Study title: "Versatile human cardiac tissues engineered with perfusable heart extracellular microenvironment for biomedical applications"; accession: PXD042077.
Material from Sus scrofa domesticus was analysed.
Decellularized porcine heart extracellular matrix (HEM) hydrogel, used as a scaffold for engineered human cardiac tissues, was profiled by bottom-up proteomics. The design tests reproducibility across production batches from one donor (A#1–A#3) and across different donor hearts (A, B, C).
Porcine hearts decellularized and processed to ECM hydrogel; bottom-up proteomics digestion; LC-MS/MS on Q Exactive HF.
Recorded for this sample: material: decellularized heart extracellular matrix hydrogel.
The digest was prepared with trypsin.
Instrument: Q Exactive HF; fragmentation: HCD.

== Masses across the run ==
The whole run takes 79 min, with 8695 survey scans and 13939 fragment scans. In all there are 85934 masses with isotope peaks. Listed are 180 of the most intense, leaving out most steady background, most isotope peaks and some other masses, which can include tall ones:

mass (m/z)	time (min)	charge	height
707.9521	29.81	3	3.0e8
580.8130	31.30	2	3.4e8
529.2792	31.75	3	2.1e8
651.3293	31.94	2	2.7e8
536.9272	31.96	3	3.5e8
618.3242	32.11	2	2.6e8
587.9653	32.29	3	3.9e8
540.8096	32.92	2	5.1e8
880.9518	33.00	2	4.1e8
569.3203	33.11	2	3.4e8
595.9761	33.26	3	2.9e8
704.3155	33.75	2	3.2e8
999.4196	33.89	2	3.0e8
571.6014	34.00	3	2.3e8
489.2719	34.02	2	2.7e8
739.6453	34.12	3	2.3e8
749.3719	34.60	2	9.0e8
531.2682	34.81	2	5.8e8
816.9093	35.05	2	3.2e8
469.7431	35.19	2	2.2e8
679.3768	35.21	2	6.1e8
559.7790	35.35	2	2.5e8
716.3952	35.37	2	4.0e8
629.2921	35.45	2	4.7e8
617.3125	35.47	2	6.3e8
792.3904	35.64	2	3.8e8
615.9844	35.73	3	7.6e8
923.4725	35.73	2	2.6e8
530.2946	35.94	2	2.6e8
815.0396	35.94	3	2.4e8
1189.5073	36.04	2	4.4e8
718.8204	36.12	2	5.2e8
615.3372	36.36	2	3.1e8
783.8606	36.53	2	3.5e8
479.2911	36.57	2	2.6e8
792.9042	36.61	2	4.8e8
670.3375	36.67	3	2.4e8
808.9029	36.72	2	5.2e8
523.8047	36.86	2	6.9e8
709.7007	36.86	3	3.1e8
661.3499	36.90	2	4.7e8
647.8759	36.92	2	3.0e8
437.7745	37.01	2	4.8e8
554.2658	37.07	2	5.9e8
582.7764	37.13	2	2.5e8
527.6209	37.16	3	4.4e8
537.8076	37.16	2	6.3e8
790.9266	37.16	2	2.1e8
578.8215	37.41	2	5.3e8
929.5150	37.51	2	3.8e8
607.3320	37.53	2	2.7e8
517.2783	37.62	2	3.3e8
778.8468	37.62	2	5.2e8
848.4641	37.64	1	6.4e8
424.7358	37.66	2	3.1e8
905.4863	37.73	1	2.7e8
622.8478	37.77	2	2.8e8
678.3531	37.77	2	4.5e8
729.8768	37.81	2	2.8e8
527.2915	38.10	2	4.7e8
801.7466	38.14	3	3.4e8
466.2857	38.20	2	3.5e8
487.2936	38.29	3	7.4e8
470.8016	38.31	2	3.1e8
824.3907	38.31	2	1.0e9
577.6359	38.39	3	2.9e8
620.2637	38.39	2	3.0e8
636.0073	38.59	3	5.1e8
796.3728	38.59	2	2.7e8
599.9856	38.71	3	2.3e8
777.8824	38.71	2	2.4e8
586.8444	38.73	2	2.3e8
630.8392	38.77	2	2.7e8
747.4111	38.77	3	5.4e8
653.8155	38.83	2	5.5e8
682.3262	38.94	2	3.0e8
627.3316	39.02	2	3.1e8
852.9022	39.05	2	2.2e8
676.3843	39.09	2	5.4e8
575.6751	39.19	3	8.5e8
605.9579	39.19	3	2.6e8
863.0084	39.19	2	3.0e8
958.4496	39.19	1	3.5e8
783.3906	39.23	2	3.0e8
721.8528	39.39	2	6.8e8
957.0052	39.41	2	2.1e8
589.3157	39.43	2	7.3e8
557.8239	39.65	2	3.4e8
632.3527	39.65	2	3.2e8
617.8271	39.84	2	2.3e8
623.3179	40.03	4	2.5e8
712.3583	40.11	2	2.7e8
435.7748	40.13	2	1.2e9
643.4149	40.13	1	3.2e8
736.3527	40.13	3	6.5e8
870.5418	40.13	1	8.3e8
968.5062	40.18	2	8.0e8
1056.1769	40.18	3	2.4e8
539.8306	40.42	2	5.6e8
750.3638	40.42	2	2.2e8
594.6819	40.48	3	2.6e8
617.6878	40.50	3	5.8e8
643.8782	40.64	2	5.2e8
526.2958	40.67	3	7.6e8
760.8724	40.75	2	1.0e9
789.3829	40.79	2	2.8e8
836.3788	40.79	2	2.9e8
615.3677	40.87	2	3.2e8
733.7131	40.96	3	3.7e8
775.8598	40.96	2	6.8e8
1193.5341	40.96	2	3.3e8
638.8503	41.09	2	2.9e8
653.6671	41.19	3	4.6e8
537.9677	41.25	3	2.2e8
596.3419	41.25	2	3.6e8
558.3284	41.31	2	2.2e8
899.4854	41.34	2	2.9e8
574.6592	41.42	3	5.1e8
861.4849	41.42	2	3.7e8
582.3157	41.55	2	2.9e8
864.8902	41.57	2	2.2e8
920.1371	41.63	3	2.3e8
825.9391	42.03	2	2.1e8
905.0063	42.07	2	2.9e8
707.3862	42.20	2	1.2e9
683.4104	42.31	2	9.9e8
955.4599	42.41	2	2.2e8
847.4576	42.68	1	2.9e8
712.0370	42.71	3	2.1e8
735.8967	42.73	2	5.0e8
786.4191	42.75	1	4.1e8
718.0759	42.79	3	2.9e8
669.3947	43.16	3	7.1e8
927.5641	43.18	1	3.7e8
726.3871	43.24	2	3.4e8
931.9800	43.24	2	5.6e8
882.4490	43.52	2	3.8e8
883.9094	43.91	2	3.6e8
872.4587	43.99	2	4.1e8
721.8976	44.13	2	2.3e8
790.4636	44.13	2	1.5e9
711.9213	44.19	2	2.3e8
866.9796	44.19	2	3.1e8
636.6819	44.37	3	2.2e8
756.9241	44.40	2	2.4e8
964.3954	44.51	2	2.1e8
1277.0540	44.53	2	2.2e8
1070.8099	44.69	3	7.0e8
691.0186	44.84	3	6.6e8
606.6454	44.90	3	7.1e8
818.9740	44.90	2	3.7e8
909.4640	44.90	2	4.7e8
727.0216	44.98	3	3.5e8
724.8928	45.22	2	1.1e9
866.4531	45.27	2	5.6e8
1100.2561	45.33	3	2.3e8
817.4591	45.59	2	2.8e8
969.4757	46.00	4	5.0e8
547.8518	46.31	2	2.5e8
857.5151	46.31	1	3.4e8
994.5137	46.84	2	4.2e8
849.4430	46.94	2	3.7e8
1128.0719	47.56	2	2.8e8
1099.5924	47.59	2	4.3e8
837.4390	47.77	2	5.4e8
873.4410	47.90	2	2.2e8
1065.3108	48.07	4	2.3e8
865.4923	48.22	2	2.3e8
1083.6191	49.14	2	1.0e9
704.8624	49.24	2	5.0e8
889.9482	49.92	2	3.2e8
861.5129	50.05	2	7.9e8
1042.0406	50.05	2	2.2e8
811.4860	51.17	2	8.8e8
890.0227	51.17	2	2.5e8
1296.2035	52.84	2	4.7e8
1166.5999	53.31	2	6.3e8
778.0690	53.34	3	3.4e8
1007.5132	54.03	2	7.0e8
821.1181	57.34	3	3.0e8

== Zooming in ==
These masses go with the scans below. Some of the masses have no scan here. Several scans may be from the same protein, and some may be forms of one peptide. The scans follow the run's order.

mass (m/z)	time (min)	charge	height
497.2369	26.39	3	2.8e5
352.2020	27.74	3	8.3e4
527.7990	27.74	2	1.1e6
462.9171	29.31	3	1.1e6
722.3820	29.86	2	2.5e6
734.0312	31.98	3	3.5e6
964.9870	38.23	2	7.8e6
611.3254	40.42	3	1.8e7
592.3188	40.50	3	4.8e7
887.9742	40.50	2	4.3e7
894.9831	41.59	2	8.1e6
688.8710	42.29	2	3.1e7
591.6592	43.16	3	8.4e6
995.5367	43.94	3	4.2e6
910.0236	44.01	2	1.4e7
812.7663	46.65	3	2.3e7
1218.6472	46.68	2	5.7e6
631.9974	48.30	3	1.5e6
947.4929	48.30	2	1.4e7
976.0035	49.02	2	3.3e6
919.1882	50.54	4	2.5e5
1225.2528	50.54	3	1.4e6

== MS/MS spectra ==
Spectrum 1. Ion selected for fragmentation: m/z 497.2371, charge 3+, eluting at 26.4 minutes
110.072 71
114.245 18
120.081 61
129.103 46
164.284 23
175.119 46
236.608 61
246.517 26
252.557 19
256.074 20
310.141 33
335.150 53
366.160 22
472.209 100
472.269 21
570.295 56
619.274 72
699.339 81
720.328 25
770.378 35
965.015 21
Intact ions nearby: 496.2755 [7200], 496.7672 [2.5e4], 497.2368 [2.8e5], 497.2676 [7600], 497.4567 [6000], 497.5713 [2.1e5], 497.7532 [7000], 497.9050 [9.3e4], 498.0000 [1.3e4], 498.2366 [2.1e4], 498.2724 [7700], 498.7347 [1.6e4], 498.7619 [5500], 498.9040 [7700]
Match: (+57.02)-VREGAEATFHC(+57.02)R
Estimated confidence: moderate
From: non-specific serine/threonine protein kinase (A0A8D1NFF7), if the peptide is right
What each peak is:
m/z 175.12: y(1)+
m/z 335.15: y(2)+
m/z 472.21: y(3)+
m/z 236.61: y(3)++
m/z 619.27: y(4)+
m/z 310.14: y(4)++
m/z 720.33: y(5)+
m/z 570.30: b(5)+
m/z 699.34: b(6)+
m/z 770.38: b(7)+
m/z 129.10: a(1)+
m/z 110.07: immonium H
m/z 120.08: immonium F

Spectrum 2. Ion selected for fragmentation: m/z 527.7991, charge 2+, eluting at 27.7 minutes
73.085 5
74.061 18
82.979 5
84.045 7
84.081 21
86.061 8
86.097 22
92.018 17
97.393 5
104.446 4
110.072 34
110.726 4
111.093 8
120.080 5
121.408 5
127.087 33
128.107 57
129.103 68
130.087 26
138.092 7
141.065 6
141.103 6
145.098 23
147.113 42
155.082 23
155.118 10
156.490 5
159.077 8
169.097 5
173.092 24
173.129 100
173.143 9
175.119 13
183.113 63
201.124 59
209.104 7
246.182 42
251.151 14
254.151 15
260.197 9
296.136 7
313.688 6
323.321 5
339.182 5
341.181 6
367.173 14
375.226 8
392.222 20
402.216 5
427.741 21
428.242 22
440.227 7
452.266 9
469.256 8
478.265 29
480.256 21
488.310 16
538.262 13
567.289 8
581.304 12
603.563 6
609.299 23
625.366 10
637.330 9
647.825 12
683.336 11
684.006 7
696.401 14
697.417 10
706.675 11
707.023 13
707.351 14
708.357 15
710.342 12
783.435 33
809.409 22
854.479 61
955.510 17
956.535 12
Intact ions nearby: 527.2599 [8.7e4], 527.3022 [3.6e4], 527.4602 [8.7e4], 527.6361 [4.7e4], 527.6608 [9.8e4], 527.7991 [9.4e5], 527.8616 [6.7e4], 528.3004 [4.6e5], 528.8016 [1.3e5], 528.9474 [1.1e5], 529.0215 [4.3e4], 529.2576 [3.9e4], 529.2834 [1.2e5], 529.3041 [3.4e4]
Match: VTASAHLEVK
Estimated confidence: very high
From: non-specific serine/threonine protein kinase (A0A8D1NFF7)
What each peak is:
m/z 147.11: y(1)+
m/z 246.18: y(2)+
m/z 375.23: y(3)+
m/z 488.31: y(4)+
m/z 625.37: y(5)+
m/z 696.40: y(6)+
m/z 783.44: y(7)+
m/z 392.22: y(7)++
m/z 854.48: y(8)+
m/z 427.74: y(8)++
m/z 955.51: y(9)+
m/z 478.27: y(9)++
m/z 201.12: b(2)+
m/z 567.29: b(6)+
m/z 809.41: b(8)+
m/z 129.10: y(1)-H2O+
m/z 130.09: y(1)-NH3+
m/z 469.26: y(9)-H2O++
m/z 183.11: b(2)-H2O+
m/z 254.15: b(3)-H2O+
m/z 341.18: b(4)-H2O+
m/z 173.13: a(2)+
m/z 141.07: int AS-H2O
m/z 145.10: int TA-CO
m/z 155.08: int TA-H2O
m/z 159.08: int AS
m/z 173.09: int TA
m/z 209.10: int AH
m/z 251.15: int HL
m/z 296.14: int SAH
m/z 367.17: int ASAH
m/z 74.06: immonium T
m/z 84.05: immonium E-H2O
m/z 84.08: immonium K-NH3
m/z 86.10: immonium L/I
m/z 110.07: immonium H
m/z 428.24: y(8)++ 13C

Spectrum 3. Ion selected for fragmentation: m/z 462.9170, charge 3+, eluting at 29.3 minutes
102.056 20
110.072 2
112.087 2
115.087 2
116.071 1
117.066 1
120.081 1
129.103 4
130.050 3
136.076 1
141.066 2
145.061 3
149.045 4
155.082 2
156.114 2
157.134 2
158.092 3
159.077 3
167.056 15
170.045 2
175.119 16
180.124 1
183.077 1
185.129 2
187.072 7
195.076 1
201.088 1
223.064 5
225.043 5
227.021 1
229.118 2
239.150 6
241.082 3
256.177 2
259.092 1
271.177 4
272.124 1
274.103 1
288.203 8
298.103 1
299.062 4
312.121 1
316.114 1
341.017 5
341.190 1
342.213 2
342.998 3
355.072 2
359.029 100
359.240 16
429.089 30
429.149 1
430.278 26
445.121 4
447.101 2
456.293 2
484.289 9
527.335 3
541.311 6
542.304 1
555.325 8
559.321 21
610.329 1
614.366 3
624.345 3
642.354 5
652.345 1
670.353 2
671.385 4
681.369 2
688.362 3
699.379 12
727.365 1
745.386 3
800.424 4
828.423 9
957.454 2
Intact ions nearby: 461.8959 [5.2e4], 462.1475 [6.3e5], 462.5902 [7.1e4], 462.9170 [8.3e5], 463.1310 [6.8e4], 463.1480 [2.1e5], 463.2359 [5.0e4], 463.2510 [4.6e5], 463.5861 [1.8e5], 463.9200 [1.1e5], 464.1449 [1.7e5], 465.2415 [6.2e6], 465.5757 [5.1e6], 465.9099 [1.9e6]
Match: VRVEASGEEAALR
Estimated confidence: very high
From: non-specific serine/threonine protein kinase (A0A8D1NFF7)
What each peak is:
m/z 175.12: y(1)+
m/z 288.20: y(2)+
m/z 359.24: y(3)+
m/z 180.12: y(3)++
m/z 430.28: y(4)+
m/z 559.32: y(5)+
m/z 688.36: y(6)+
m/z 745.39: y(7)+
m/z 256.18: b(2)+
m/z 484.29: b(4)+
m/z 555.33: b(5)+
m/z 642.35: b(6)+
m/z 699.38: b(7)+
m/z 828.42: b(8)+
m/z 158.09: y(1)-NH3+
m/z 271.18: y(2)-NH3+
m/z 342.21: y(3)-NH3+
m/z 541.31: y(5)-H2O+
m/z 670.35: y(6)-H2O+
m/z 239.15: b(2)-NH3+
m/z 120.08: b(2)-NH3++
m/z 624.35: b(6)-H2O+
m/z 681.37: b(7)-H2O+
m/z 341.19: b(7)-H2O++
m/z 456.29: a(4)+
m/z 614.37: a(6)+
m/z 671.39: a(7)+
m/z 800.42: a(8)+
m/z 272.12: int EAA
m/z 274.10: int SGE
m/z 298.10: int GEE-H2O
m/z 316.11: int GEE
m/z 102.06: immonium E
m/z 112.09: immonium R-NH3

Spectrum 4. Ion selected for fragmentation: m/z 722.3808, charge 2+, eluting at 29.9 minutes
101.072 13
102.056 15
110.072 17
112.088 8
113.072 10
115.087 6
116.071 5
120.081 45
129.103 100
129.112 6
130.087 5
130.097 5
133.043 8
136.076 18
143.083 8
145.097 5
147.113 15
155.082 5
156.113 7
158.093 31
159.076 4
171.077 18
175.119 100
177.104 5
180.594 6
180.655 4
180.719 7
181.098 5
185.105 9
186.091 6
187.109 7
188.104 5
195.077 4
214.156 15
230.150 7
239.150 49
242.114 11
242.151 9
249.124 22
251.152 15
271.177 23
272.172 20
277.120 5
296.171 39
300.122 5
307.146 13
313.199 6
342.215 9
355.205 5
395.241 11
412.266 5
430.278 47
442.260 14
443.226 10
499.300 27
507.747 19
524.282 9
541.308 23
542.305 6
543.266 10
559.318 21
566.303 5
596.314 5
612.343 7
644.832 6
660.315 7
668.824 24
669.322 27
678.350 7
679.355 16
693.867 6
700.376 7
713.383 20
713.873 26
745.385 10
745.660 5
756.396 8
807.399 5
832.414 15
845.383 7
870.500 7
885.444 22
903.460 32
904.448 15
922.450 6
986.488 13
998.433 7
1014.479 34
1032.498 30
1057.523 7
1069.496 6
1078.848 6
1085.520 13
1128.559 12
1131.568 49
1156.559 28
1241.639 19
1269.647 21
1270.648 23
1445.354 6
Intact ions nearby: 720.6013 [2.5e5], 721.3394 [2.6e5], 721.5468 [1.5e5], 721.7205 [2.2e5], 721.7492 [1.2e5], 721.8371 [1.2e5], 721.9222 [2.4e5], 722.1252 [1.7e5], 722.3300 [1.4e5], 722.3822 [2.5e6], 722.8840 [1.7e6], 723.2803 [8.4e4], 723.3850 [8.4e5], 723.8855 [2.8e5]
Against scan 3, this peptide measures about 57.02 Da heavier. The peaks in common include that scan's y(1)+, y(4)+, y(5)+ and y(7)+. Shifted by that mass: scan 3's b(2)+ to 313.20, b(4)+ to 541.31, b(5)+ to 612.34, b(7)+ to 756.40, b(8)+ to 885.44.
Match: (+57.02)-VRVEASGEEAALR
Estimated confidence: moderate
From: non-specific serine/threonine protein kinase (A0A8D1NFF7), if the peptide is right
What each peak is:
m/z 175.12: y(1)+
m/z 430.28: y(4)+
m/z 559.32: y(5)+
m/z 745.39: y(7)+
m/z 832.41: y(8)+
m/z 903.46: y(9)+
m/z 1032.50: y(10)+
m/z 1131.57: y(11)+
m/z 313.20: b(2)+
m/z 412.27: b(3)+
m/z 541.31: b(4)+
m/z 612.34: b(5)+
m/z 756.40: b(7)+
m/z 885.44: b(8)+
m/z 443.23: b(8)++
m/z 1014.48: b(9)+
m/z 507.75: b(9)++
m/z 1085.52: b(10)+
m/z 543.27: b(10)++
m/z 1156.56: b(11)+
m/z 1269.65: b(12)+
m/z 158.09: y(1)-NH3+
m/z 271.18: y(2)-NH3+
m/z 342.22: y(3)-NH3+
m/z 1270.65: y(12)-NH3+
m/z 296.17: b(2)-NH3+
m/z 395.24: b(3)-NH3+
m/z 524.28: b(4)-NH3+
m/z 129.10: a(1)+
m/z 986.49: a(9)+
m/z 1057.52: a(10)+
m/z 1128.56: a(11)+
m/z 713.38: precursor-H2O++
m/z 713.87: precursor-NH3++
m/z 115.09: int AA-CO
m/z 143.08: int AA
m/z 159.08: int AS
m/z 102.06: immonium E
m/z 112.09: immonium R-NH3
m/z 129.11: immonium R

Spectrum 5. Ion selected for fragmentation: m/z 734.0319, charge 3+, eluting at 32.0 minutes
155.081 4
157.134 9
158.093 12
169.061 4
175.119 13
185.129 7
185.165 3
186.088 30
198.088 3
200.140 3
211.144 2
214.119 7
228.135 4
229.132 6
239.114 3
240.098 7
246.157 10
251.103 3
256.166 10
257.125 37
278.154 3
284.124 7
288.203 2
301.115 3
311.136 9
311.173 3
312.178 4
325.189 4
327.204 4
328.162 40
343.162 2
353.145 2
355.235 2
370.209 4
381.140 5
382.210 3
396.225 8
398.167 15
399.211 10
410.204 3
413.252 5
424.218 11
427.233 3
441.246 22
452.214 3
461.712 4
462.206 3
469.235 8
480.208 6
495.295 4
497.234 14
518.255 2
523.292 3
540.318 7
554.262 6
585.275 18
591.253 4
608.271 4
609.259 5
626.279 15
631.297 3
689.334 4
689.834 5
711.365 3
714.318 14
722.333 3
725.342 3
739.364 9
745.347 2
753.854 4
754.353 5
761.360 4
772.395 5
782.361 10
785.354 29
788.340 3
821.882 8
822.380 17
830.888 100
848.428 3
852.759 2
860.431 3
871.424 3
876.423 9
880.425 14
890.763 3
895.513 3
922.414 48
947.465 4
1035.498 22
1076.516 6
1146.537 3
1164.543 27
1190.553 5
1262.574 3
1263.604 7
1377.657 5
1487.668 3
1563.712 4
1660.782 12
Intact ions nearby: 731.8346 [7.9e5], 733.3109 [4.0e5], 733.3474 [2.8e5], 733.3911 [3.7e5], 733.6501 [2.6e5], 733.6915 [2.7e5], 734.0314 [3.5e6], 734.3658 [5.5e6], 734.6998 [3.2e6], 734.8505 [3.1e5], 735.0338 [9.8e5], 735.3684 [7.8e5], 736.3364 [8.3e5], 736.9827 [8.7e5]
Match: NAAALVPGENVEIHAEGESHR
Estimated confidence: very high
From: a variant or close relative of non-specific serine/threonine protein kinase (A0A8D1NFF7)
What each peak is:
m/z 175.12: y(1)+
m/z 312.18: y(2)+
m/z 399.21: y(3)+
m/z 585.28: y(5)+
m/z 714.32: y(6)+
m/z 785.35: y(7)+
m/z 922.41: y(8)+
m/z 461.71: y(8)++
m/z 1035.50: y(9)+
m/z 518.26: y(9)++
m/z 1164.54: y(10)+
m/z 1263.60: y(11)+
m/z 1377.66: y(12)+
m/z 689.33: y(12)++
m/z 753.85: y(13)++
m/z 1563.71: y(14)+
m/z 782.36: y(14)++
m/z 1660.78: y(15)+
m/z 830.89: y(15)++
m/z 880.43: y(16)++
m/z 186.09: b(2)+
m/z 257.13: b(3)+
m/z 328.16: b(4)+
m/z 441.25: b(5)+
m/z 540.32: b(6)+
m/z 1146.54: y(10)-H2O+
m/z 745.35: y(13)-NH3++
m/z 821.88: y(15)-H2O++
m/z 822.38: y(15)-NH3++
m/z 871.42: y(16)-H2O++
m/z 169.06: b(2)-NH3+
m/z 239.11: b(3)-H2O+
m/z 240.10: b(3)-NH3+
m/z 311.14: b(4)-NH3+
m/z 424.22: b(5)-NH3+
m/z 523.29: b(6)-NH3+
m/z 158.09: a(2)+
m/z 229.13: a(3)+
m/z 413.25: a(5)+
m/z 155.08: int PG
m/z 157.13: int AL-CO
m/z 185.13: int AL
m/z 214.12: int NV
m/z 256.17: int AAL
m/z 284.12: int PGE
m/z 301.12: int GEN
m/z 327.20: int AAAL
m/z 343.16: int ENV
m/z 355.24: int AALV
m/z 398.17: int PGEN
m/z 497.23: int PGENV
m/z 626.28: int PGENVE
m/z 689.83: y(12)++ 13C
m/z 754.35: y(13)++ 13C

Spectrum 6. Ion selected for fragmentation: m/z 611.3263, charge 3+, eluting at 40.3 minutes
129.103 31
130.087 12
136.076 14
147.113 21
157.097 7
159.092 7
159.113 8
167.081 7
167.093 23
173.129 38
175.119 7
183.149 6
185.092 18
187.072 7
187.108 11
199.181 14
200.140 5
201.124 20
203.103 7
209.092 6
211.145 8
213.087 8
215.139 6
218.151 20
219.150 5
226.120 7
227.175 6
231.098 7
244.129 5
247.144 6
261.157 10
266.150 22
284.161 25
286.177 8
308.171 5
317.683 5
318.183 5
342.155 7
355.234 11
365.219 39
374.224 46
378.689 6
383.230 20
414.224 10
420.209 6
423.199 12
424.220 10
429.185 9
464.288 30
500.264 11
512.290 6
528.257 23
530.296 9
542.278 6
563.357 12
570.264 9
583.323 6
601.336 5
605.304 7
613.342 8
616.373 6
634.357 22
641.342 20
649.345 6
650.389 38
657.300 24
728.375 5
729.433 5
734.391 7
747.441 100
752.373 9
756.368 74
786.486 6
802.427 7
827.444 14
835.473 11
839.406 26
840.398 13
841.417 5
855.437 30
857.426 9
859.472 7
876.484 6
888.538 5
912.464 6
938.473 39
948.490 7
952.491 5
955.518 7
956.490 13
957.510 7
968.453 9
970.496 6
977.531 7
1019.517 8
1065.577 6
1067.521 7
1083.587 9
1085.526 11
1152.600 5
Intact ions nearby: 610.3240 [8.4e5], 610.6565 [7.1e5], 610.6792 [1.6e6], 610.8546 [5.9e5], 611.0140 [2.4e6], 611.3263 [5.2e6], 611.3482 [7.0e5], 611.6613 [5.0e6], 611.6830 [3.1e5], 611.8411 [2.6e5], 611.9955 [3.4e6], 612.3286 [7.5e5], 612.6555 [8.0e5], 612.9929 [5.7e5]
Match: (+57.02)-VSFHLDVTEPSVVFAK
Estimated confidence: moderate
Runners-up: VSFH(+57.02)LDVTEPSVVFAK (very low)
The doubt is over which residue is modified.
From: non-specific serine/threonine protein kinase (A0A8D1NFF7), if the peptide is right
What each peak is for the first candidate:
m/z 147.11: y(1)+
m/z 218.15: y(2)+
m/z 365.22: y(3)+
m/z 464.29: y(4)+
m/z 563.36: y(5)+
m/z 650.39: y(6)+
m/z 747.44: y(7)+
m/z 374.22: y(7)++
m/z 876.48: y(8)+
m/z 977.53: y(9)+
m/z 157.10: b(1)+
m/z 244.13: b(2)+
m/z 528.26: b(4)+
m/z 641.34: b(5)+
m/z 756.37: b(6)+
m/z 378.69: b(6)++
m/z 855.44: b(7)+
m/z 956.49: b(8)+
m/z 1085.53: b(9)+
m/z 130.09: y(1)-NH3+
m/z 200.14: y(2)-H2O+
m/z 201.12: y(2)-NH3+
m/z 729.43: y(7)-H2O+
m/z 530.30: y(10)-NH3++
m/z 226.12: b(2)-H2O+
m/z 938.47: b(8)-H2O+
m/z 1067.52: b(9)-H2O+
m/z 129.10: a(1)+
m/z 500.26: a(4)+
m/z 728.38: a(6)+
m/z 827.44: a(7)+
m/z 159.11: int SV-CO
m/z 167.08: int PS-H2O
m/z 185.09: int PS
m/z 187.11: int SV
m/z 203.10: int TE-CO
m/z 213.09: int TE-H2O
m/z 219.15: int VF-CO
m/z 231.10: int TE
m/z 247.14: int VF
m/z 266.15: int PSV-H2O
m/z 284.16: int PSV
m/z 286.18: int SVV
m/z 318.18: int VFA
m/z 383.23: int PSVV
m/z 601.34: int PSVVFA

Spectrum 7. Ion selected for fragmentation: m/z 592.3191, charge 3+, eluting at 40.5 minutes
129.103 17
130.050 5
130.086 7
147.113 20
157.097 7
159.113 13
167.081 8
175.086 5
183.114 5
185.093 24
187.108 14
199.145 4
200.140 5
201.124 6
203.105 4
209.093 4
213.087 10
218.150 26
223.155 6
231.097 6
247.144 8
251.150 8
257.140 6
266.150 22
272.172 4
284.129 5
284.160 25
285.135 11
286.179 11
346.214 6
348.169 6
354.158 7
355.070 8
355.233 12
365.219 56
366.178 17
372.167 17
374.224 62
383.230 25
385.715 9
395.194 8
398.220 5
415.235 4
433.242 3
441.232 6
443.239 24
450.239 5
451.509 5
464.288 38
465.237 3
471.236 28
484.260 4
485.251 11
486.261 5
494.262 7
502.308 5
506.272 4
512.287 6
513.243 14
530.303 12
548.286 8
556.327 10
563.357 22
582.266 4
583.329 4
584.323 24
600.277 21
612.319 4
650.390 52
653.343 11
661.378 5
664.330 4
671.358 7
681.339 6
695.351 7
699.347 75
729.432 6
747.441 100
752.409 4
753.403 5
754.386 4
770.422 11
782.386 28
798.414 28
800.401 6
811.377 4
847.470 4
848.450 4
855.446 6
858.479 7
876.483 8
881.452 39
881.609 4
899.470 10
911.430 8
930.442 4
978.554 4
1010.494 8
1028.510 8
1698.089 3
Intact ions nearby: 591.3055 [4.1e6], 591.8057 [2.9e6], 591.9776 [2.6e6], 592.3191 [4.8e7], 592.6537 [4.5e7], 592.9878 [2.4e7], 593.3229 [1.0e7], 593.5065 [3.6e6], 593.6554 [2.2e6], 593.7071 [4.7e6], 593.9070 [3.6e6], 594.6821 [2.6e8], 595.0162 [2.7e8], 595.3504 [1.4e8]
Match: VSFHLDVTEPSVVFAK
Estimated confidence: very high
From: non-specific serine/threonine protein kinase (A0A8D1NFF7)
What each peak is:
m/z 147.11: y(1)+
m/z 218.15: y(2)+
m/z 365.22: y(3)+
m/z 183.11: y(3)++
m/z 464.29: y(4)+
m/z 563.36: y(5)+
m/z 650.39: y(6)+
m/z 747.44: y(7)+
m/z 374.22: y(7)++
m/z 876.48: y(8)+
m/z 187.11: b(2)+
m/z 471.24: b(4)+
m/z 584.32: b(5)+
m/z 699.35: b(6)+
m/z 798.41: b(7)+
m/z 899.47: b(8)+
m/z 450.24: b(8)++
m/z 1028.51: b(9)+
m/z 129.10: y(1)-H2O+
m/z 130.09: y(1)-NH3+
m/z 200.14: y(2)-H2O+
m/z 201.12: y(2)-NH3+
m/z 729.43: y(7)-H2O+
m/z 858.48: y(8)-H2O+
m/z 681.34: b(6)-H2O+
m/z 881.45: b(8)-H2O+
m/z 441.23: b(8)-H2O++
m/z 1010.49: b(9)-H2O+
m/z 159.11: a(2)+
m/z 443.24: a(4)+
m/z 556.33: a(5)+
m/z 770.42: a(7)+
m/z 157.10: int PS-CO
m/z 167.08: int PS-H2O
m/z 185.09: int PS
m/z 199.15: int VV
m/z 203.11: int TE-CO
m/z 213.09: int TE-H2O
m/z 223.16: int HL-CO
m/z 231.10: int TE
m/z 247.14: int VF
m/z 251.15: int HL
m/z 257.14: int FH-CO
m/z 266.15: int PSV-H2O
m/z 284.16: int PSV
m/z 285.14: int FH
m/z 286.18: int SVV
m/z 346.21: int VVF
m/z 354.16: int SFH-H2O
m/z 366.18: int HLD
m/z 372.17: int SFH
m/z 383.23: int PSVV
m/z 398.22: int FHL
m/z 433.24: int SVVF
m/z 485.25: int SFHL
m/z 513.24: int FHLD

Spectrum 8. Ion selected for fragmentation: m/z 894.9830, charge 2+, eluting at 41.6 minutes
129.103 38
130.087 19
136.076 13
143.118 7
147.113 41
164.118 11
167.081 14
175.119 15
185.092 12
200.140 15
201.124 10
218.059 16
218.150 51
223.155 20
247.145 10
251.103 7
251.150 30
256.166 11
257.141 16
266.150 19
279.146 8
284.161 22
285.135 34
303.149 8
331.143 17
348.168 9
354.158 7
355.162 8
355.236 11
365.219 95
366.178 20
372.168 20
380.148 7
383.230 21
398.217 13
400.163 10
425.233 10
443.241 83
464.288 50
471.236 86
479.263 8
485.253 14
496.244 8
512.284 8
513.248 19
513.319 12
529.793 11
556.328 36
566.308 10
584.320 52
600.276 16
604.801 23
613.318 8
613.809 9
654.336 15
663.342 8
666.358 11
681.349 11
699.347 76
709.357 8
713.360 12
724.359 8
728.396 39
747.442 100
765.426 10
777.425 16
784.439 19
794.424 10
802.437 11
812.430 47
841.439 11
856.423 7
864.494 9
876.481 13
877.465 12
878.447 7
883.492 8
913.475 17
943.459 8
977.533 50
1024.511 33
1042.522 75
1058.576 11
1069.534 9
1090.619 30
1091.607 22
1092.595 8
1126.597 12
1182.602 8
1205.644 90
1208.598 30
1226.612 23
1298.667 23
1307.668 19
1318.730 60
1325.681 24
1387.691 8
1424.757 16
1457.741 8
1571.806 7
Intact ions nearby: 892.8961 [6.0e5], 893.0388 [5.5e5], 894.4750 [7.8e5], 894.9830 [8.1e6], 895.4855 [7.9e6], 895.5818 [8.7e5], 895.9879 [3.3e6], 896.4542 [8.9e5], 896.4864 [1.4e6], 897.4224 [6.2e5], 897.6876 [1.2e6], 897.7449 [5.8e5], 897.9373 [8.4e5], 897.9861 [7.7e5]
Match: VSFHLDITEPSVVFAK
Estimated confidence: very high
From: non-specific serine/threonine protein kinase (A0A8D1NFF7)
What each peak is:
m/z 147.11: y(1)+
m/z 218.15: y(2)+
m/z 365.22: y(3)+
m/z 464.29: y(4)+
m/z 747.44: y(7)+
m/z 876.48: y(8)+
m/z 977.53: y(9)+
m/z 1090.62: y(10)+
m/z 1205.64: y(11)+
m/z 1318.73: y(12)+
m/z 728.40: y(13)++
m/z 471.24: b(4)+
m/z 584.32: b(5)+
m/z 699.35: b(6)+
m/z 812.43: b(7)+
m/z 913.48: b(8)+
m/z 1042.52: b(9)+
m/z 1226.61: b(11)+
m/z 613.81: b(11)++
m/z 1325.68: b(12)+
m/z 663.34: b(12)++
m/z 1424.76: b(13)+
m/z 1571.81: b(14)+
m/z 129.10: y(1)-H2O+
m/z 130.09: y(1)-NH3+
m/z 200.14: y(2)-H2O+
m/z 201.12: y(2)-NH3+
m/z 566.31: b(5)-H2O+
m/z 794.42: b(7)-H2O+
m/z 1024.51: b(9)-H2O+
m/z 1208.60: b(11)-H2O+
m/z 604.80: b(11)-H2O++
m/z 1307.67: b(12)-H2O+
m/z 654.34: b(12)-H2O++
m/z 443.24: a(4)+
m/z 556.33: a(5)+
m/z 784.44: a(7)+
m/z 167.08: int PS-H2O
m/z 185.09: int PS
m/z 223.16: int HL-CO
m/z 247.15: int VF
m/z 251.15: int HL
m/z 257.14: int FH-CO
m/z 266.15: int PSV-H2O
m/z 284.16: int PSV
m/z 285.14: int FH
m/z 354.16: int SFH-H2O
m/z 366.18: int HLD
m/z 372.17: int SFH
m/z 383.23: int PSVV
m/z 398.22: int FHL
m/z 479.26: int HLDI
m/z 485.25: int SFHL
m/z 513.25: int FHLD

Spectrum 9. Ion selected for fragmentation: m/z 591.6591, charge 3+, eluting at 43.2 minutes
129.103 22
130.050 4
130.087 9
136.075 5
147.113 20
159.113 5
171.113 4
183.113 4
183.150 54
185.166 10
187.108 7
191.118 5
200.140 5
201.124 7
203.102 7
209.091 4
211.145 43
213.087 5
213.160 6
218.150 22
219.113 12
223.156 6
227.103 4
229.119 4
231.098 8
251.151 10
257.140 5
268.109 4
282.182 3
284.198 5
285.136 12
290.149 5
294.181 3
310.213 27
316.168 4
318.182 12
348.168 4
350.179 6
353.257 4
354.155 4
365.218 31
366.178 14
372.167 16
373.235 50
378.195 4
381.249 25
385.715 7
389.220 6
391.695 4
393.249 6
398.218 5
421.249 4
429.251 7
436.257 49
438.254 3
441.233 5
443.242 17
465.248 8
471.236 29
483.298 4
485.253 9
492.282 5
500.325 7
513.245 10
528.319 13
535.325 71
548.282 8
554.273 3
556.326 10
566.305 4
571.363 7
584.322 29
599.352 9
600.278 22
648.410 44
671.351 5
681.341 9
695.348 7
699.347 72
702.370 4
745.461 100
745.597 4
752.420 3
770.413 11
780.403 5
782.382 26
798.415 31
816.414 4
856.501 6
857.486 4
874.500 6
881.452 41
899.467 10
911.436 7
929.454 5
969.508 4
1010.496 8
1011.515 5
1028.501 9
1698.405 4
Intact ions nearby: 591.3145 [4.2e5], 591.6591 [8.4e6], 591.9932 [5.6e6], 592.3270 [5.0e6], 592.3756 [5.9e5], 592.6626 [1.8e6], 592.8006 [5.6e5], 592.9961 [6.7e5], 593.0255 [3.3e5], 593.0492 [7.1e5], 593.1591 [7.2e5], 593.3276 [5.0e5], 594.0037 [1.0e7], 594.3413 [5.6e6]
Match: VSFHLDVTEPLVAFAK
Estimated confidence: very high
From: non-specific serine/threonine protein kinase (A0A8D1NFF7)
What each peak is:
m/z 147.11: y(1)+
m/z 218.15: y(2)+
m/z 365.22: y(3)+
m/z 183.11: y(3)++
m/z 436.26: y(4)+
m/z 535.33: y(5)+
m/z 648.41: y(6)+
m/z 745.46: y(7)+
m/z 373.24: y(7)++
m/z 874.50: y(8)+
m/z 187.11: b(2)+
m/z 471.24: b(4)+
m/z 584.32: b(5)+
m/z 699.35: b(6)+
m/z 350.18: b(6)++
m/z 798.42: b(7)+
m/z 899.47: b(8)+
m/z 1028.50: b(9)+
m/z 129.10: y(1)-H2O+
m/z 130.09: y(1)-NH3+
m/z 200.14: y(2)-H2O+
m/z 201.12: y(2)-NH3+
m/z 856.50: y(8)-H2O+
m/z 857.49: y(8)-NH3+
m/z 316.17: b(3)-H2O+
m/z 566.31: b(5)-H2O+
m/z 681.34: b(6)-H2O+
m/z 780.40: b(7)-H2O+
m/z 881.45: b(8)-H2O+
m/z 441.23: b(8)-H2O++
m/z 1010.50: b(9)-H2O+
m/z 554.27: b(10)-H2O++
m/z 159.11: a(2)+
m/z 443.24: a(4)+
m/z 556.33: a(5)+
m/z 671.35: a(6)+
m/z 171.11: int VA
m/z 183.15: int PL-CO
m/z 185.17: int LV-CO
m/z 191.12: int AF-CO
m/z 203.10: int TE-CO
m/z 209.09: int EP-H2O
m/z 211.15: int PL
m/z 213.09: int TE-H2O
m/z 213.16: int LV
m/z 219.11: int AF
m/z 223.16: int HL-CO
m/z 227.10: int EP
m/z 229.12: int LD
m/z 231.10: int TE
m/z 251.15: int HL
m/z 257.14: int FH-CO
m/z 284.20: int LVA
m/z 285.14: int FH
m/z 290.15: int AFA
m/z 310.21: int PLV
m/z 318.18: int VAF
m/z 354.16: int SFH-H2O
m/z 366.18: int HLD
m/z 372.17: int SFH
m/z 381.25: int PLVA
m/z 389.22: int VAFA
m/z 398.22: int FHL
m/z 465.25: int HLDV
m/z 485.25: int SFHL
m/z 513.25: int FHLD
m/z 528.32: int PLVAF
m/z 599.35: int PLVAFA

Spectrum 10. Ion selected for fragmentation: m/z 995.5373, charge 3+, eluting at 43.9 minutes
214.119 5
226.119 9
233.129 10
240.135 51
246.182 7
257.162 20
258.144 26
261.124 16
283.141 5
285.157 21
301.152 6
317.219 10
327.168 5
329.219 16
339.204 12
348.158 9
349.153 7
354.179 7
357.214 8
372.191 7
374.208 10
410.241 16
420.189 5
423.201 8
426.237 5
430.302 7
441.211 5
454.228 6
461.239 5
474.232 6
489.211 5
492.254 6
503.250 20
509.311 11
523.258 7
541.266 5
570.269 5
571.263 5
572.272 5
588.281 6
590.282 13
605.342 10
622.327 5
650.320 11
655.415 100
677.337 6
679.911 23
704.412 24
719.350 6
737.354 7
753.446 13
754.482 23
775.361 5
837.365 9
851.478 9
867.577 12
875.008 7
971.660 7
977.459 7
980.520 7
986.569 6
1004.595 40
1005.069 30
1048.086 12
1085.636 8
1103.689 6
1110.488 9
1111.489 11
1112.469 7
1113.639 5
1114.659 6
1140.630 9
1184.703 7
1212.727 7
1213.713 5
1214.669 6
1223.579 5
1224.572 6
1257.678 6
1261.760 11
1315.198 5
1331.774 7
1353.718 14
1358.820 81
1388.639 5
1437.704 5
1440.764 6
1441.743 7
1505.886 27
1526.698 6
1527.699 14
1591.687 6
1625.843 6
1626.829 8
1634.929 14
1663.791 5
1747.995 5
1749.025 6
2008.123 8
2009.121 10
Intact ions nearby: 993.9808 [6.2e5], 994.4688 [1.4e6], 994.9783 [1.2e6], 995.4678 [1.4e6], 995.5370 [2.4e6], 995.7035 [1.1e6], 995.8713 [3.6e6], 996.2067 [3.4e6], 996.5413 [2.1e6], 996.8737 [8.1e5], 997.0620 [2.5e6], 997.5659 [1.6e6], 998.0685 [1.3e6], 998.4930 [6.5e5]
Match: VSAVNSFGQSPYLEFPGTVHLVPQLAVK
Estimated confidence: very high
From: non-specific serine/threonine protein kinase (A0A8D1NFF7)
What each peak is:
m/z 246.18: y(2)+
m/z 317.22: y(3)+
m/z 430.30: y(4)+
m/z 655.42: y(6)+
m/z 754.48: y(7)+
m/z 867.58: y(8)+
m/z 1103.69: y(10)+
m/z 1261.76: y(12)+
m/z 1358.82: y(13)+
m/z 679.91: y(13)++
m/z 1505.89: y(14)+
m/z 753.45: y(14)++
m/z 1634.93: y(15)+
m/z 1748.00: y(16)+
m/z 2008.12: y(18)+
m/z 1048.09: y(19)++
m/z 1140.63: y(21)++
m/z 1257.68: y(23)++
m/z 258.14: b(3)+
m/z 357.21: b(4)+
m/z 977.46: b(10)+
m/z 240.14: b(3)-H2O+
m/z 339.20: b(4)-H2O+
m/z 454.23: b(5)-NH3+
m/z 541.27: b(6)-NH3+
m/z 329.22: a(4)+
m/z 214.12: int VN
m/z 226.12: int PQ
m/z 233.13: int PY-CO
m/z 261.12: int PY
m/z 283.14: int VNS-H2O
m/z 285.16: int AVN
m/z 301.15: int VNS
m/z 348.16: int SPY
m/z 349.15: int NSF
m/z 372.19: int SAVN
m/z 374.21: int PYL
m/z 410.24: int PQLA
m/z 420.19: int SFGQ
m/z 461.24: int SPYL
m/z 492.25: int PGTVH
m/z 503.25: int PYLE
m/z 509.31: int PQLAV
m/z 605.34: int PGTVHL
m/z 650.32: int PYLEF
m/z 2009.12: y(18)+ 13C

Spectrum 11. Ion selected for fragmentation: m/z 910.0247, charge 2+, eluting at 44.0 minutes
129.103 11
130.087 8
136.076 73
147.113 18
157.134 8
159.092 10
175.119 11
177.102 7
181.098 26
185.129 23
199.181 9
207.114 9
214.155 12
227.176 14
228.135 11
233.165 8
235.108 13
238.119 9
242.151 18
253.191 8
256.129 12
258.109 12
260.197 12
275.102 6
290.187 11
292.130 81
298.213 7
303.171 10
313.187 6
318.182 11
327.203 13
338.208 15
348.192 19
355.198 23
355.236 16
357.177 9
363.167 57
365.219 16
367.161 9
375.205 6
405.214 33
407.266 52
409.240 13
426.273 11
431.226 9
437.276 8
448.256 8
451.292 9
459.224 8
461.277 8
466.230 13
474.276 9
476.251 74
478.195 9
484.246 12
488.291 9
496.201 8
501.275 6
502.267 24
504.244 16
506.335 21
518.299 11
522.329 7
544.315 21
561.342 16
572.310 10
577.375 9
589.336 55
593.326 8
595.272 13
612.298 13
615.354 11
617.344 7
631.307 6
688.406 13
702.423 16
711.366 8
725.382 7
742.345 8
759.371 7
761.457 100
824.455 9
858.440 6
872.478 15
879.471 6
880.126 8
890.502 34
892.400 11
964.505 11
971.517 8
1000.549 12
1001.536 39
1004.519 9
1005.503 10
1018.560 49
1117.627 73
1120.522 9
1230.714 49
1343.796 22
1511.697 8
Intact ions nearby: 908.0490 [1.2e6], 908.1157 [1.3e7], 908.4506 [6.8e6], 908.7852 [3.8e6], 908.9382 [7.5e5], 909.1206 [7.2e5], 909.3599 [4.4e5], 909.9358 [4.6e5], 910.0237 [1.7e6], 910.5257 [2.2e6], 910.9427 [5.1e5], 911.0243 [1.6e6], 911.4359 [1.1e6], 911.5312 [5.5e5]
Match: IAYQLLVQEPSAVFIK
Estimated confidence: very high
From: a variant or close relative of non-specific serine/threonine protein kinase (A0A8D1NFF7)
What each peak is:
m/z 147.11: y(1)+
m/z 260.20: y(2)+
m/z 407.27: y(3)+
m/z 506.34: y(4)+
m/z 577.38: y(5)+
m/z 761.46: y(7)+
m/z 890.50: y(8)+
m/z 1018.56: y(9)+
m/z 1117.63: y(10)+
m/z 1230.71: y(11)+
m/z 1343.80: y(12)+
m/z 185.13: b(2)+
m/z 348.19: b(3)+
m/z 476.25: b(4)+
m/z 589.34: b(5)+
m/z 702.42: b(6)+
m/z 129.10: y(1)-H2O+
m/z 130.09: y(1)-NH3+
m/z 1000.55: y(9)-H2O+
m/z 1001.54: y(9)-NH3+
m/z 501.28: y(9)-NH3++
m/z 459.22: b(4)-NH3+
m/z 572.31: b(5)-NH3+
m/z 157.13: a(2)+
m/z 448.26: a(4)+
m/z 561.34: a(5)+
m/z 199.18: int LL-CO
m/z 207.11: int AY-CO
m/z 214.16: int QL-CO
m/z 227.18: int LL
m/z 228.14: int VQ
m/z 235.11: int AY
m/z 238.12: int PSA-H2O
m/z 242.15: int QL
m/z 256.13: int PSA
m/z 258.11: int QE
m/z 292.13: int YQ
m/z 318.18: int AVF
m/z 355.20: int PSAV
m/z 355.24: int QLL
m/z 357.18: int VQE
m/z 363.17: int AYQ
m/z 405.21: int YQL
m/z 502.27: int PSAVF
m/z 518.30: int YQLL
m/z 615.35: int PSAVFI
m/z 136.08: immonium Y

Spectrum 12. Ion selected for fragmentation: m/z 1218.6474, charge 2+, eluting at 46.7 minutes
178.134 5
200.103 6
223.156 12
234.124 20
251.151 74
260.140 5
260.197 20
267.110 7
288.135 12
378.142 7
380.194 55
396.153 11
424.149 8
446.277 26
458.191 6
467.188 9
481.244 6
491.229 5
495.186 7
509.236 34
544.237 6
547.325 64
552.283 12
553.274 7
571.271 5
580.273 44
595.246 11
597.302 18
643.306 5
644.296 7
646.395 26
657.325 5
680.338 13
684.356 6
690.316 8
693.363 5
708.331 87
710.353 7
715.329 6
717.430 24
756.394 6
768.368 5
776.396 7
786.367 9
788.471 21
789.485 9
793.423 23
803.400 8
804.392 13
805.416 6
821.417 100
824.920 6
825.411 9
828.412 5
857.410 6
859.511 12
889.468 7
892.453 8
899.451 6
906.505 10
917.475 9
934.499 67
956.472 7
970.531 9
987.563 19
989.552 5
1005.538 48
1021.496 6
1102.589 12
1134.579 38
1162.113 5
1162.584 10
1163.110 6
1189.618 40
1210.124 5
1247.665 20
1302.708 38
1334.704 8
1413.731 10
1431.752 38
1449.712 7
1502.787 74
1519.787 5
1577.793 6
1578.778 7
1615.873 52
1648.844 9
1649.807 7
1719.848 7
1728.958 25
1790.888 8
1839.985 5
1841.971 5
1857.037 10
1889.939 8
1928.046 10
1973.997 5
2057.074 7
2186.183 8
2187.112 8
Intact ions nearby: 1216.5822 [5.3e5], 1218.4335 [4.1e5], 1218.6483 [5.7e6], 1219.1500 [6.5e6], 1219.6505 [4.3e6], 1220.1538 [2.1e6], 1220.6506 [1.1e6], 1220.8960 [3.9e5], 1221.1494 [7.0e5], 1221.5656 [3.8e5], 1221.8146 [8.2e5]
Match: LHEEAQLLAELSDQAAAVTWLK
Estimated confidence: very high
From: non-specific serine/threonine protein kinase (A0A8D1NFF7)
What each peak is:
m/z 260.20: y(2)+
m/z 446.28: y(3)+
m/z 547.33: y(4)+
m/z 646.40: y(5)+
m/z 717.43: y(6)+
m/z 788.47: y(7)+
m/z 859.51: y(8)+
m/z 987.56: y(9)+
m/z 1102.59: y(10)+
m/z 1189.62: y(11)+
m/z 1302.71: y(12)+
m/z 1431.75: y(13)+
m/z 1502.79: y(14)+
m/z 1615.87: y(15)+
m/z 1728.96: y(16)+
m/z 1928.05: y(18)+
m/z 2057.07: y(19)+
m/z 1162.11: y(21)++
m/z 251.15: b(2)+
m/z 380.19: b(3)+
m/z 509.24: b(4)+
m/z 580.27: b(5)+
m/z 708.33: b(6)+
m/z 821.42: b(7)+
m/z 934.50: b(8)+
m/z 1005.54: b(9)+
m/z 1134.58: b(10)+
m/z 1247.67: b(11)+
m/z 1334.70: b(12)+
m/z 1449.71: b(13)+
m/z 1577.79: b(14)+
m/z 824.92: b(15)++
m/z 1719.85: b(16)+
m/z 1790.89: b(17)+
m/z 970.53: y(9)-NH3+
m/z 1413.73: y(13)-H2O+
m/z 1839.99: y(17)-NH3+
m/z 491.23: b(4)-H2O+
m/z 690.32: b(6)-H2O+
m/z 803.40: b(7)-H2O+
m/z 804.39: b(7)-NH3+
m/z 917.48: b(8)-NH3+
m/z 1974.00: b(19)-NH3+
m/z 223.16: a(2)+
m/z 481.24: a(4)+
m/z 552.28: a(5)+
m/z 680.34: a(6)+
m/z 793.42: a(7)+
m/z 906.51: a(8)+
m/z 1210.12: precursor-NH3++
m/z 200.10: int AQ
m/z 260.14: int TW-CO
m/z 267.11: int HE
m/z 288.14: int TW
m/z 378.14: int HEE-H2O
m/z 396.15: int HEE
m/z 458.19: int EEAQ
m/z 467.19: int HEEA

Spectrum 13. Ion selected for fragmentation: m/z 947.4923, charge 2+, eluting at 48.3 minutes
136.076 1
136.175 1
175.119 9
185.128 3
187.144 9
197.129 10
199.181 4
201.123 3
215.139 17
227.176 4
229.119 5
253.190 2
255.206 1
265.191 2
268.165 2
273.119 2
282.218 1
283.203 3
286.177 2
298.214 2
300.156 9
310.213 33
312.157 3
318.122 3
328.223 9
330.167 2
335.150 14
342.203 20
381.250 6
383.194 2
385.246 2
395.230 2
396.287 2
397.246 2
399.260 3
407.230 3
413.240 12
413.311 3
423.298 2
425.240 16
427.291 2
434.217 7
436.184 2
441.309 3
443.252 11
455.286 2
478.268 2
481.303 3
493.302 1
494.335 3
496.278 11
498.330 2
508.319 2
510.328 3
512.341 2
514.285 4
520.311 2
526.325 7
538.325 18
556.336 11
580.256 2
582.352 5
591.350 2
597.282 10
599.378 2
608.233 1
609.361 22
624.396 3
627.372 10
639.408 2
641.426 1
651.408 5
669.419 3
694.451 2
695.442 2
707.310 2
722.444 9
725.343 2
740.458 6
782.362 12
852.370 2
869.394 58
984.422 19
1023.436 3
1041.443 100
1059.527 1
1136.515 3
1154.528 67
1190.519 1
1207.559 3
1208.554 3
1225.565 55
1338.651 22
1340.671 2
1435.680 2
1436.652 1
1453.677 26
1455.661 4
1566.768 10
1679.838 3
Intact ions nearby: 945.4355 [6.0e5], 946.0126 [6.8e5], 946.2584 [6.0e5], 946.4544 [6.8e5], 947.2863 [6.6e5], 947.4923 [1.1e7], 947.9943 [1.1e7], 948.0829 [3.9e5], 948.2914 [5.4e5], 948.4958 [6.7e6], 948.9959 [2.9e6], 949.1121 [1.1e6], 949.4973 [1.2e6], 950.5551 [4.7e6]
Match: LTILDLALGDSGQYVC(+57.02)R
Estimated confidence: very high
From: non-specific serine/threonine protein kinase (A0A8D1NFF7)
What each peak is:
m/z 175.12: y(1)+
m/z 335.15: y(2)+
m/z 434.22: y(3)+
m/z 597.28: y(4)+
m/z 725.34: y(5)+
m/z 782.36: y(6)+
m/z 869.39: y(7)+
m/z 984.42: y(8)+
m/z 1041.44: y(9)+
m/z 1154.53: y(10)+
m/z 1225.57: y(11)+
m/z 1338.65: y(12)+
m/z 1453.68: y(13)+
m/z 1566.77: y(14)+
m/z 1679.84: y(15)+
m/z 215.14: b(2)+
m/z 328.22: b(3)+
m/z 441.31: b(4)+
m/z 556.34: b(5)+
m/z 669.42: b(6)+
m/z 740.46: b(7)+
m/z 318.12: y(2)-NH3+
m/z 580.26: y(4)-NH3+
m/z 852.37: y(7)-NH3+
m/z 1023.44: y(9)-H2O+
m/z 1136.52: y(10)-H2O+
m/z 1207.56: y(11)-H2O+
m/z 1436.65: y(13)-NH3+
m/z 197.13: b(2)-H2O+
m/z 310.21: b(3)-H2O+
m/z 423.30: b(4)-H2O+
m/z 538.33: b(5)-H2O+
m/z 651.41: b(6)-H2O+
m/z 722.44: b(7)-H2O+
m/z 187.14: a(2)+
m/z 413.31: a(4)+
m/z 641.43: a(6)+
m/z 185.13: int LA
m/z 199.18: int IL-CO
m/z 201.12: int LD-CO
m/z 227.18: int IL
m/z 229.12: int LD
m/z 273.12: int SGQ
m/z 298.21: int LAL
m/z 300.16: int DLA
m/z 342.20: int ILD
m/z 413.24: int LDLA
m/z 436.18: int SGQY
m/z 443.25: int TILD
m/z 455.29: int ILDL
m/z 136.08: immonium Y
m/z 1208.55: y(11)-H2O+ 13C

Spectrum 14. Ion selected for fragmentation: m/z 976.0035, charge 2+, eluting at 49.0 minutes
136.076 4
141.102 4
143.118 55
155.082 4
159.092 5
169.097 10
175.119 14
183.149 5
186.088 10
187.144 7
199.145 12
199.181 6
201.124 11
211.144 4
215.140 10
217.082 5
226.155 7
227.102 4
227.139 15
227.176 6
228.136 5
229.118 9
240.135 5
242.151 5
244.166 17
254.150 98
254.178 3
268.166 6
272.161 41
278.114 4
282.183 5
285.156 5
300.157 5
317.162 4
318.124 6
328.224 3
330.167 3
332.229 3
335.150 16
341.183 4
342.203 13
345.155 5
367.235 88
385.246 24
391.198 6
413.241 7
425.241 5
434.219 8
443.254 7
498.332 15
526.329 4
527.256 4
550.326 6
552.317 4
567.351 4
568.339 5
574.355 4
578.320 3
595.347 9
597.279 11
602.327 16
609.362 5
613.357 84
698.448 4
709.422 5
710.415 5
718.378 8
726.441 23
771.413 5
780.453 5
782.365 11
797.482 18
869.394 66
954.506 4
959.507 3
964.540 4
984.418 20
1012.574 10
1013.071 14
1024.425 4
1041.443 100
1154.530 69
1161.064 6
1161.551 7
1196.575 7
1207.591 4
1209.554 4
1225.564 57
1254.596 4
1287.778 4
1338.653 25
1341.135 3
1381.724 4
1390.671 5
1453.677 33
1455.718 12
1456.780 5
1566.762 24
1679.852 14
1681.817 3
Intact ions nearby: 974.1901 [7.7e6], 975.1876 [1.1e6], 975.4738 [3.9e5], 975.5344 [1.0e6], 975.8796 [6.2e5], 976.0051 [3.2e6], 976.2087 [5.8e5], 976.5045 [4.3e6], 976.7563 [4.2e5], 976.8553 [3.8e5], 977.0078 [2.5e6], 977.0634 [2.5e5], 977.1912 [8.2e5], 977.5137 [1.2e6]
Against scan 13, this peptide measures about 57.02 Da heavier. Shared peaks include that scan's y(8)+, y(9)+, y(10)+, y(11)+, y(12)+, y(13)+, y(14)+ and y(15)+. Shifted by that mass: that scan's b(2)+ to 272.16, b(3)+ to 385.25, b(4)+ to 498.33, b(5)+ to 613.36, b(6)+ to 726.44.
Match: (+57.02)-LTILDLALGDSGQYVC(+57.02)R
Estimated confidence: moderate
From: non-specific serine/threonine protein kinase (A0A8D1NFF7), if the peptide is right
What each peak is:
m/z 175.12: y(1)+
m/z 335.15: y(2)+
m/z 434.22: y(3)+
m/z 597.28: y(4)+
m/z 782.37: y(6)+
m/z 869.39: y(7)+
m/z 984.42: y(8)+
m/z 1041.44: y(9)+
m/z 1154.53: y(10)+
m/z 1225.56: y(11)+
m/z 1338.65: y(12)+
m/z 1453.68: y(13)+
m/z 1566.76: y(14)+
m/z 1679.85: y(15)+
m/z 272.16: b(2)+
m/z 385.25: b(3)+
m/z 498.33: b(4)+
m/z 613.36: b(5)+
m/z 726.44: b(6)+
m/z 797.48: b(7)+
m/z 318.12: y(2)-NH3+
m/z 1024.43: y(9)-NH3+
m/z 254.15: b(2)-H2O+
m/z 367.24: b(3)-H2O+
m/z 595.35: b(5)-H2O+
m/z 143.12: a(1)+
m/z 244.17: a(2)+
m/z 698.45: a(6)+
m/z 186.09: int GQ
m/z 187.14: int TI-CO
m/z 199.18: int IL-CO
m/z 201.12: int LD-CO
m/z 215.14: int TI
m/z 227.18: int IL
m/z 229.12: int LD
m/z 242.15: int ALG
m/z 300.16: int DLA
m/z 328.22: int TIL
m/z 342.20: int ILD
m/z 391.20: int QYV
m/z 413.24: int LDLA
m/z 443.25: int TILD
m/z 136.08: immonium Y

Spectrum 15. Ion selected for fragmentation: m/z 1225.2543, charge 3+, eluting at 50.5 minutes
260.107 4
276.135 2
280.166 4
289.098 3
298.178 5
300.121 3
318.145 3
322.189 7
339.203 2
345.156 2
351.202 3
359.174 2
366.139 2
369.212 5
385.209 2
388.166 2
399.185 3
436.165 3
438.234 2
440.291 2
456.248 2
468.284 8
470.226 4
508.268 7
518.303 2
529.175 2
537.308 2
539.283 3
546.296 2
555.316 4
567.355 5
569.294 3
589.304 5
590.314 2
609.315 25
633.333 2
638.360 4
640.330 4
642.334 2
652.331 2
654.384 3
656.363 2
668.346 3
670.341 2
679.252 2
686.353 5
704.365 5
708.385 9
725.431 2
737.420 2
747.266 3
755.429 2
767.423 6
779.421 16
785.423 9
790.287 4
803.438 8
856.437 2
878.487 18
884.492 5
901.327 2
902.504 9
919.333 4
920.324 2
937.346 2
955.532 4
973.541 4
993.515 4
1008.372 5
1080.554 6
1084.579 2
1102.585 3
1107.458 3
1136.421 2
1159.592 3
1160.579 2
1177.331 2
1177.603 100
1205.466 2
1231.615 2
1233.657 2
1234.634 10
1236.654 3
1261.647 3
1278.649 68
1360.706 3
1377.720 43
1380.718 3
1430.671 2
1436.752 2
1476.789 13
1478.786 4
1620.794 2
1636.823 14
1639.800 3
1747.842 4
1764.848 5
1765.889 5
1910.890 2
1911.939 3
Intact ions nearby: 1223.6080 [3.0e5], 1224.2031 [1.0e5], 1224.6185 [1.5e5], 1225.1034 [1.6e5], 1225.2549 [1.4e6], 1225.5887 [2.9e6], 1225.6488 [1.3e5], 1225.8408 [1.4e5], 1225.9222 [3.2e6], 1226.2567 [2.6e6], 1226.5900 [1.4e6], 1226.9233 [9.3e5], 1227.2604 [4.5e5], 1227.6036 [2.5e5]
Match: FTSPLSAVVAEEGC(+57.02)EANFQC(+57.02)VVTPSDVAVTWFR
Estimated confidence: very high
From: non-specific serine/threonine protein kinase (A0A8D1NFF7)
What each peak is:
m/z 322.19: y(2)+
m/z 508.27: y(3)+
m/z 609.32: y(4)+
m/z 708.39: y(5)+
m/z 779.42: y(6)+
m/z 878.49: y(7)+
m/z 993.52: y(8)+
m/z 1080.55: y(9)+
m/z 1177.60: y(10)+
m/z 589.30: y(10)++
m/z 1278.65: y(11)+
m/z 1377.72: y(12)+
m/z 1476.79: y(13)+
m/z 1636.82: y(14)+
m/z 1764.85: y(15)+
m/z 1911.94: y(16)+
m/z 546.30: b(5)+
m/z 633.33: b(6)+
m/z 704.37: b(7)+
m/z 803.44: b(8)+
m/z 902.50: b(9)+
m/z 973.54: b(10)+
m/z 1102.59: b(11)+
m/z 1231.62: b(12)+
m/z 1159.59: y(10)-H2O+
m/z 1160.58: y(10)-NH3+
m/z 1360.71: y(12)-NH3+
m/z 1747.84: y(15)-NH3+
m/z 318.15: b(3)-H2O+
m/z 686.35: b(7)-H2O+
m/z 785.42: b(8)-H2O+
m/z 884.49: b(9)-H2O+
m/z 955.53: b(10)-H2O+
m/z 1084.58: b(11)-H2O+
m/z 1430.67: b(14)-H2O+
m/z 260.11: int C(+57.02)V
m/z 276.14: int FQ
m/z 280.17: int SPL-H2O
m/z 289.10: int QC(+57.02)
m/z 298.18: int SPL
m/z 300.12: int PSD
m/z 359.17: int C(+57.02)VV
m/z 369.21: int PLSA
m/z 385.21: int SPLS
m/z 388.17: int QC(+57.02)V
m/z 436.17: int FQC(+57.02)
m/z 468.28: int PLSAV
m/z 470.23: int PSDVA
m/z 567.36: int PLSAVV
m/z 569.29: int PSDVAV

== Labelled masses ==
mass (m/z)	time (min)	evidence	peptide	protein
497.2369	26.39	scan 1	(+57.02)-VREGAEATFHC(+57.02)R (uncertain)	non-specific serine/threonine protein kinase (A0A8D1NFF7), if the peptide is right
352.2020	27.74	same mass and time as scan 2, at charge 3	VTASAHLEVK	non-specific serine/threonine protein kinase (A0A8D1NFF7)
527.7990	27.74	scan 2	VTASAHLEVK	non-specific serine/threonine protein kinase (A0A8D1NFF7)
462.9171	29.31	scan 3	VRVEASGEEAALR	non-specific serine/threonine protein kinase (A0A8D1NFF7)
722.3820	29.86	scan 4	(+57.02)-VRVEASGEEAALR (uncertain)	non-specific serine/threonine protein kinase (A0A8D1NFF7), if the peptide is right
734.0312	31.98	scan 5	NAAALVPGENVEIHAEGESHR	a variant or close relative of non-specific serine/threonine protein kinase (A0A8D1NFF7)
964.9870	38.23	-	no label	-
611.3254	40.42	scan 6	(+57.02)-VSFHLDVTEPSVVFAK (uncertain)	non-specific serine/threonine protein kinase (A0A8D1NFF7), if the peptide is right
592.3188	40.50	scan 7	VSFHLDVTEPSVVFAK	non-specific serine/threonine protein kinase (A0A8D1NFF7)
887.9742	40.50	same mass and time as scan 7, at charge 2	VSFHLDVTEPSVVFAK	non-specific serine/threonine protein kinase (A0A8D1NFF7)
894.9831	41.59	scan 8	VSFHLDITEPSVVFAK	non-specific serine/threonine protein kinase (A0A8D1NFF7)
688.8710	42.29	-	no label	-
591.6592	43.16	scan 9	VSFHLDVTEPLVAFAK	non-specific serine/threonine protein kinase (A0A8D1NFF7)
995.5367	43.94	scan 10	VSAVNSFGQSPYLEFPGTVHLVPQLAVK	non-specific serine/threonine protein kinase (A0A8D1NFF7)
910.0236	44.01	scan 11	IAYQLLVQEPSAVFIK	a variant or close relative of non-specific serine/threonine protein kinase (A0A8D1NFF7)
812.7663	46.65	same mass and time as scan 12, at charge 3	LHEEAQLLAELSDQAAAVTWLK	non-specific serine/threonine protein kinase (A0A8D1NFF7)
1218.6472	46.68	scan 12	LHEEAQLLAELSDQAAAVTWLK	non-specific serine/threonine protein kinase (A0A8D1NFF7)
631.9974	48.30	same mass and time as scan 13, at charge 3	LTILDLALGDSGQYVC(+57.02)R	non-specific serine/threonine protein kinase (A0A8D1NFF7)
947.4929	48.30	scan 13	LTILDLALGDSGQYVC(+57.02)R	non-specific serine/threonine protein kinase (A0A8D1NFF7)
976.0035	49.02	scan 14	(+57.02)-LTILDLALGDSGQYVC(+57.02)R (uncertain)	non-specific serine/threonine protein kinase (A0A8D1NFF7), if the peptide is right
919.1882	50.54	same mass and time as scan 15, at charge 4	FTSPLSAVVAEEGC(+57.02)EANFQC(+57.02)VVTPSDVAVTWFR	non-specific serine/threonine protein kinase (A0A8D1NFF7)
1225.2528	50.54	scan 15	FTSPLSAVVAEEGC(+57.02)EANFQC(+57.02)VVTPSDVAVTWFR	non-specific serine/threonine protein kinase (A0A8D1NFF7)

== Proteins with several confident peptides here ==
- Scans 2, 3, 5, 7, 8, 9, 10, 11, 12, 13 and 15: 11 peptides of non-specific serine/threonine protein kinase (A0A8D1NFF7) or of its close relatives. Scans 1, 4, 6 and 14 may belong here too.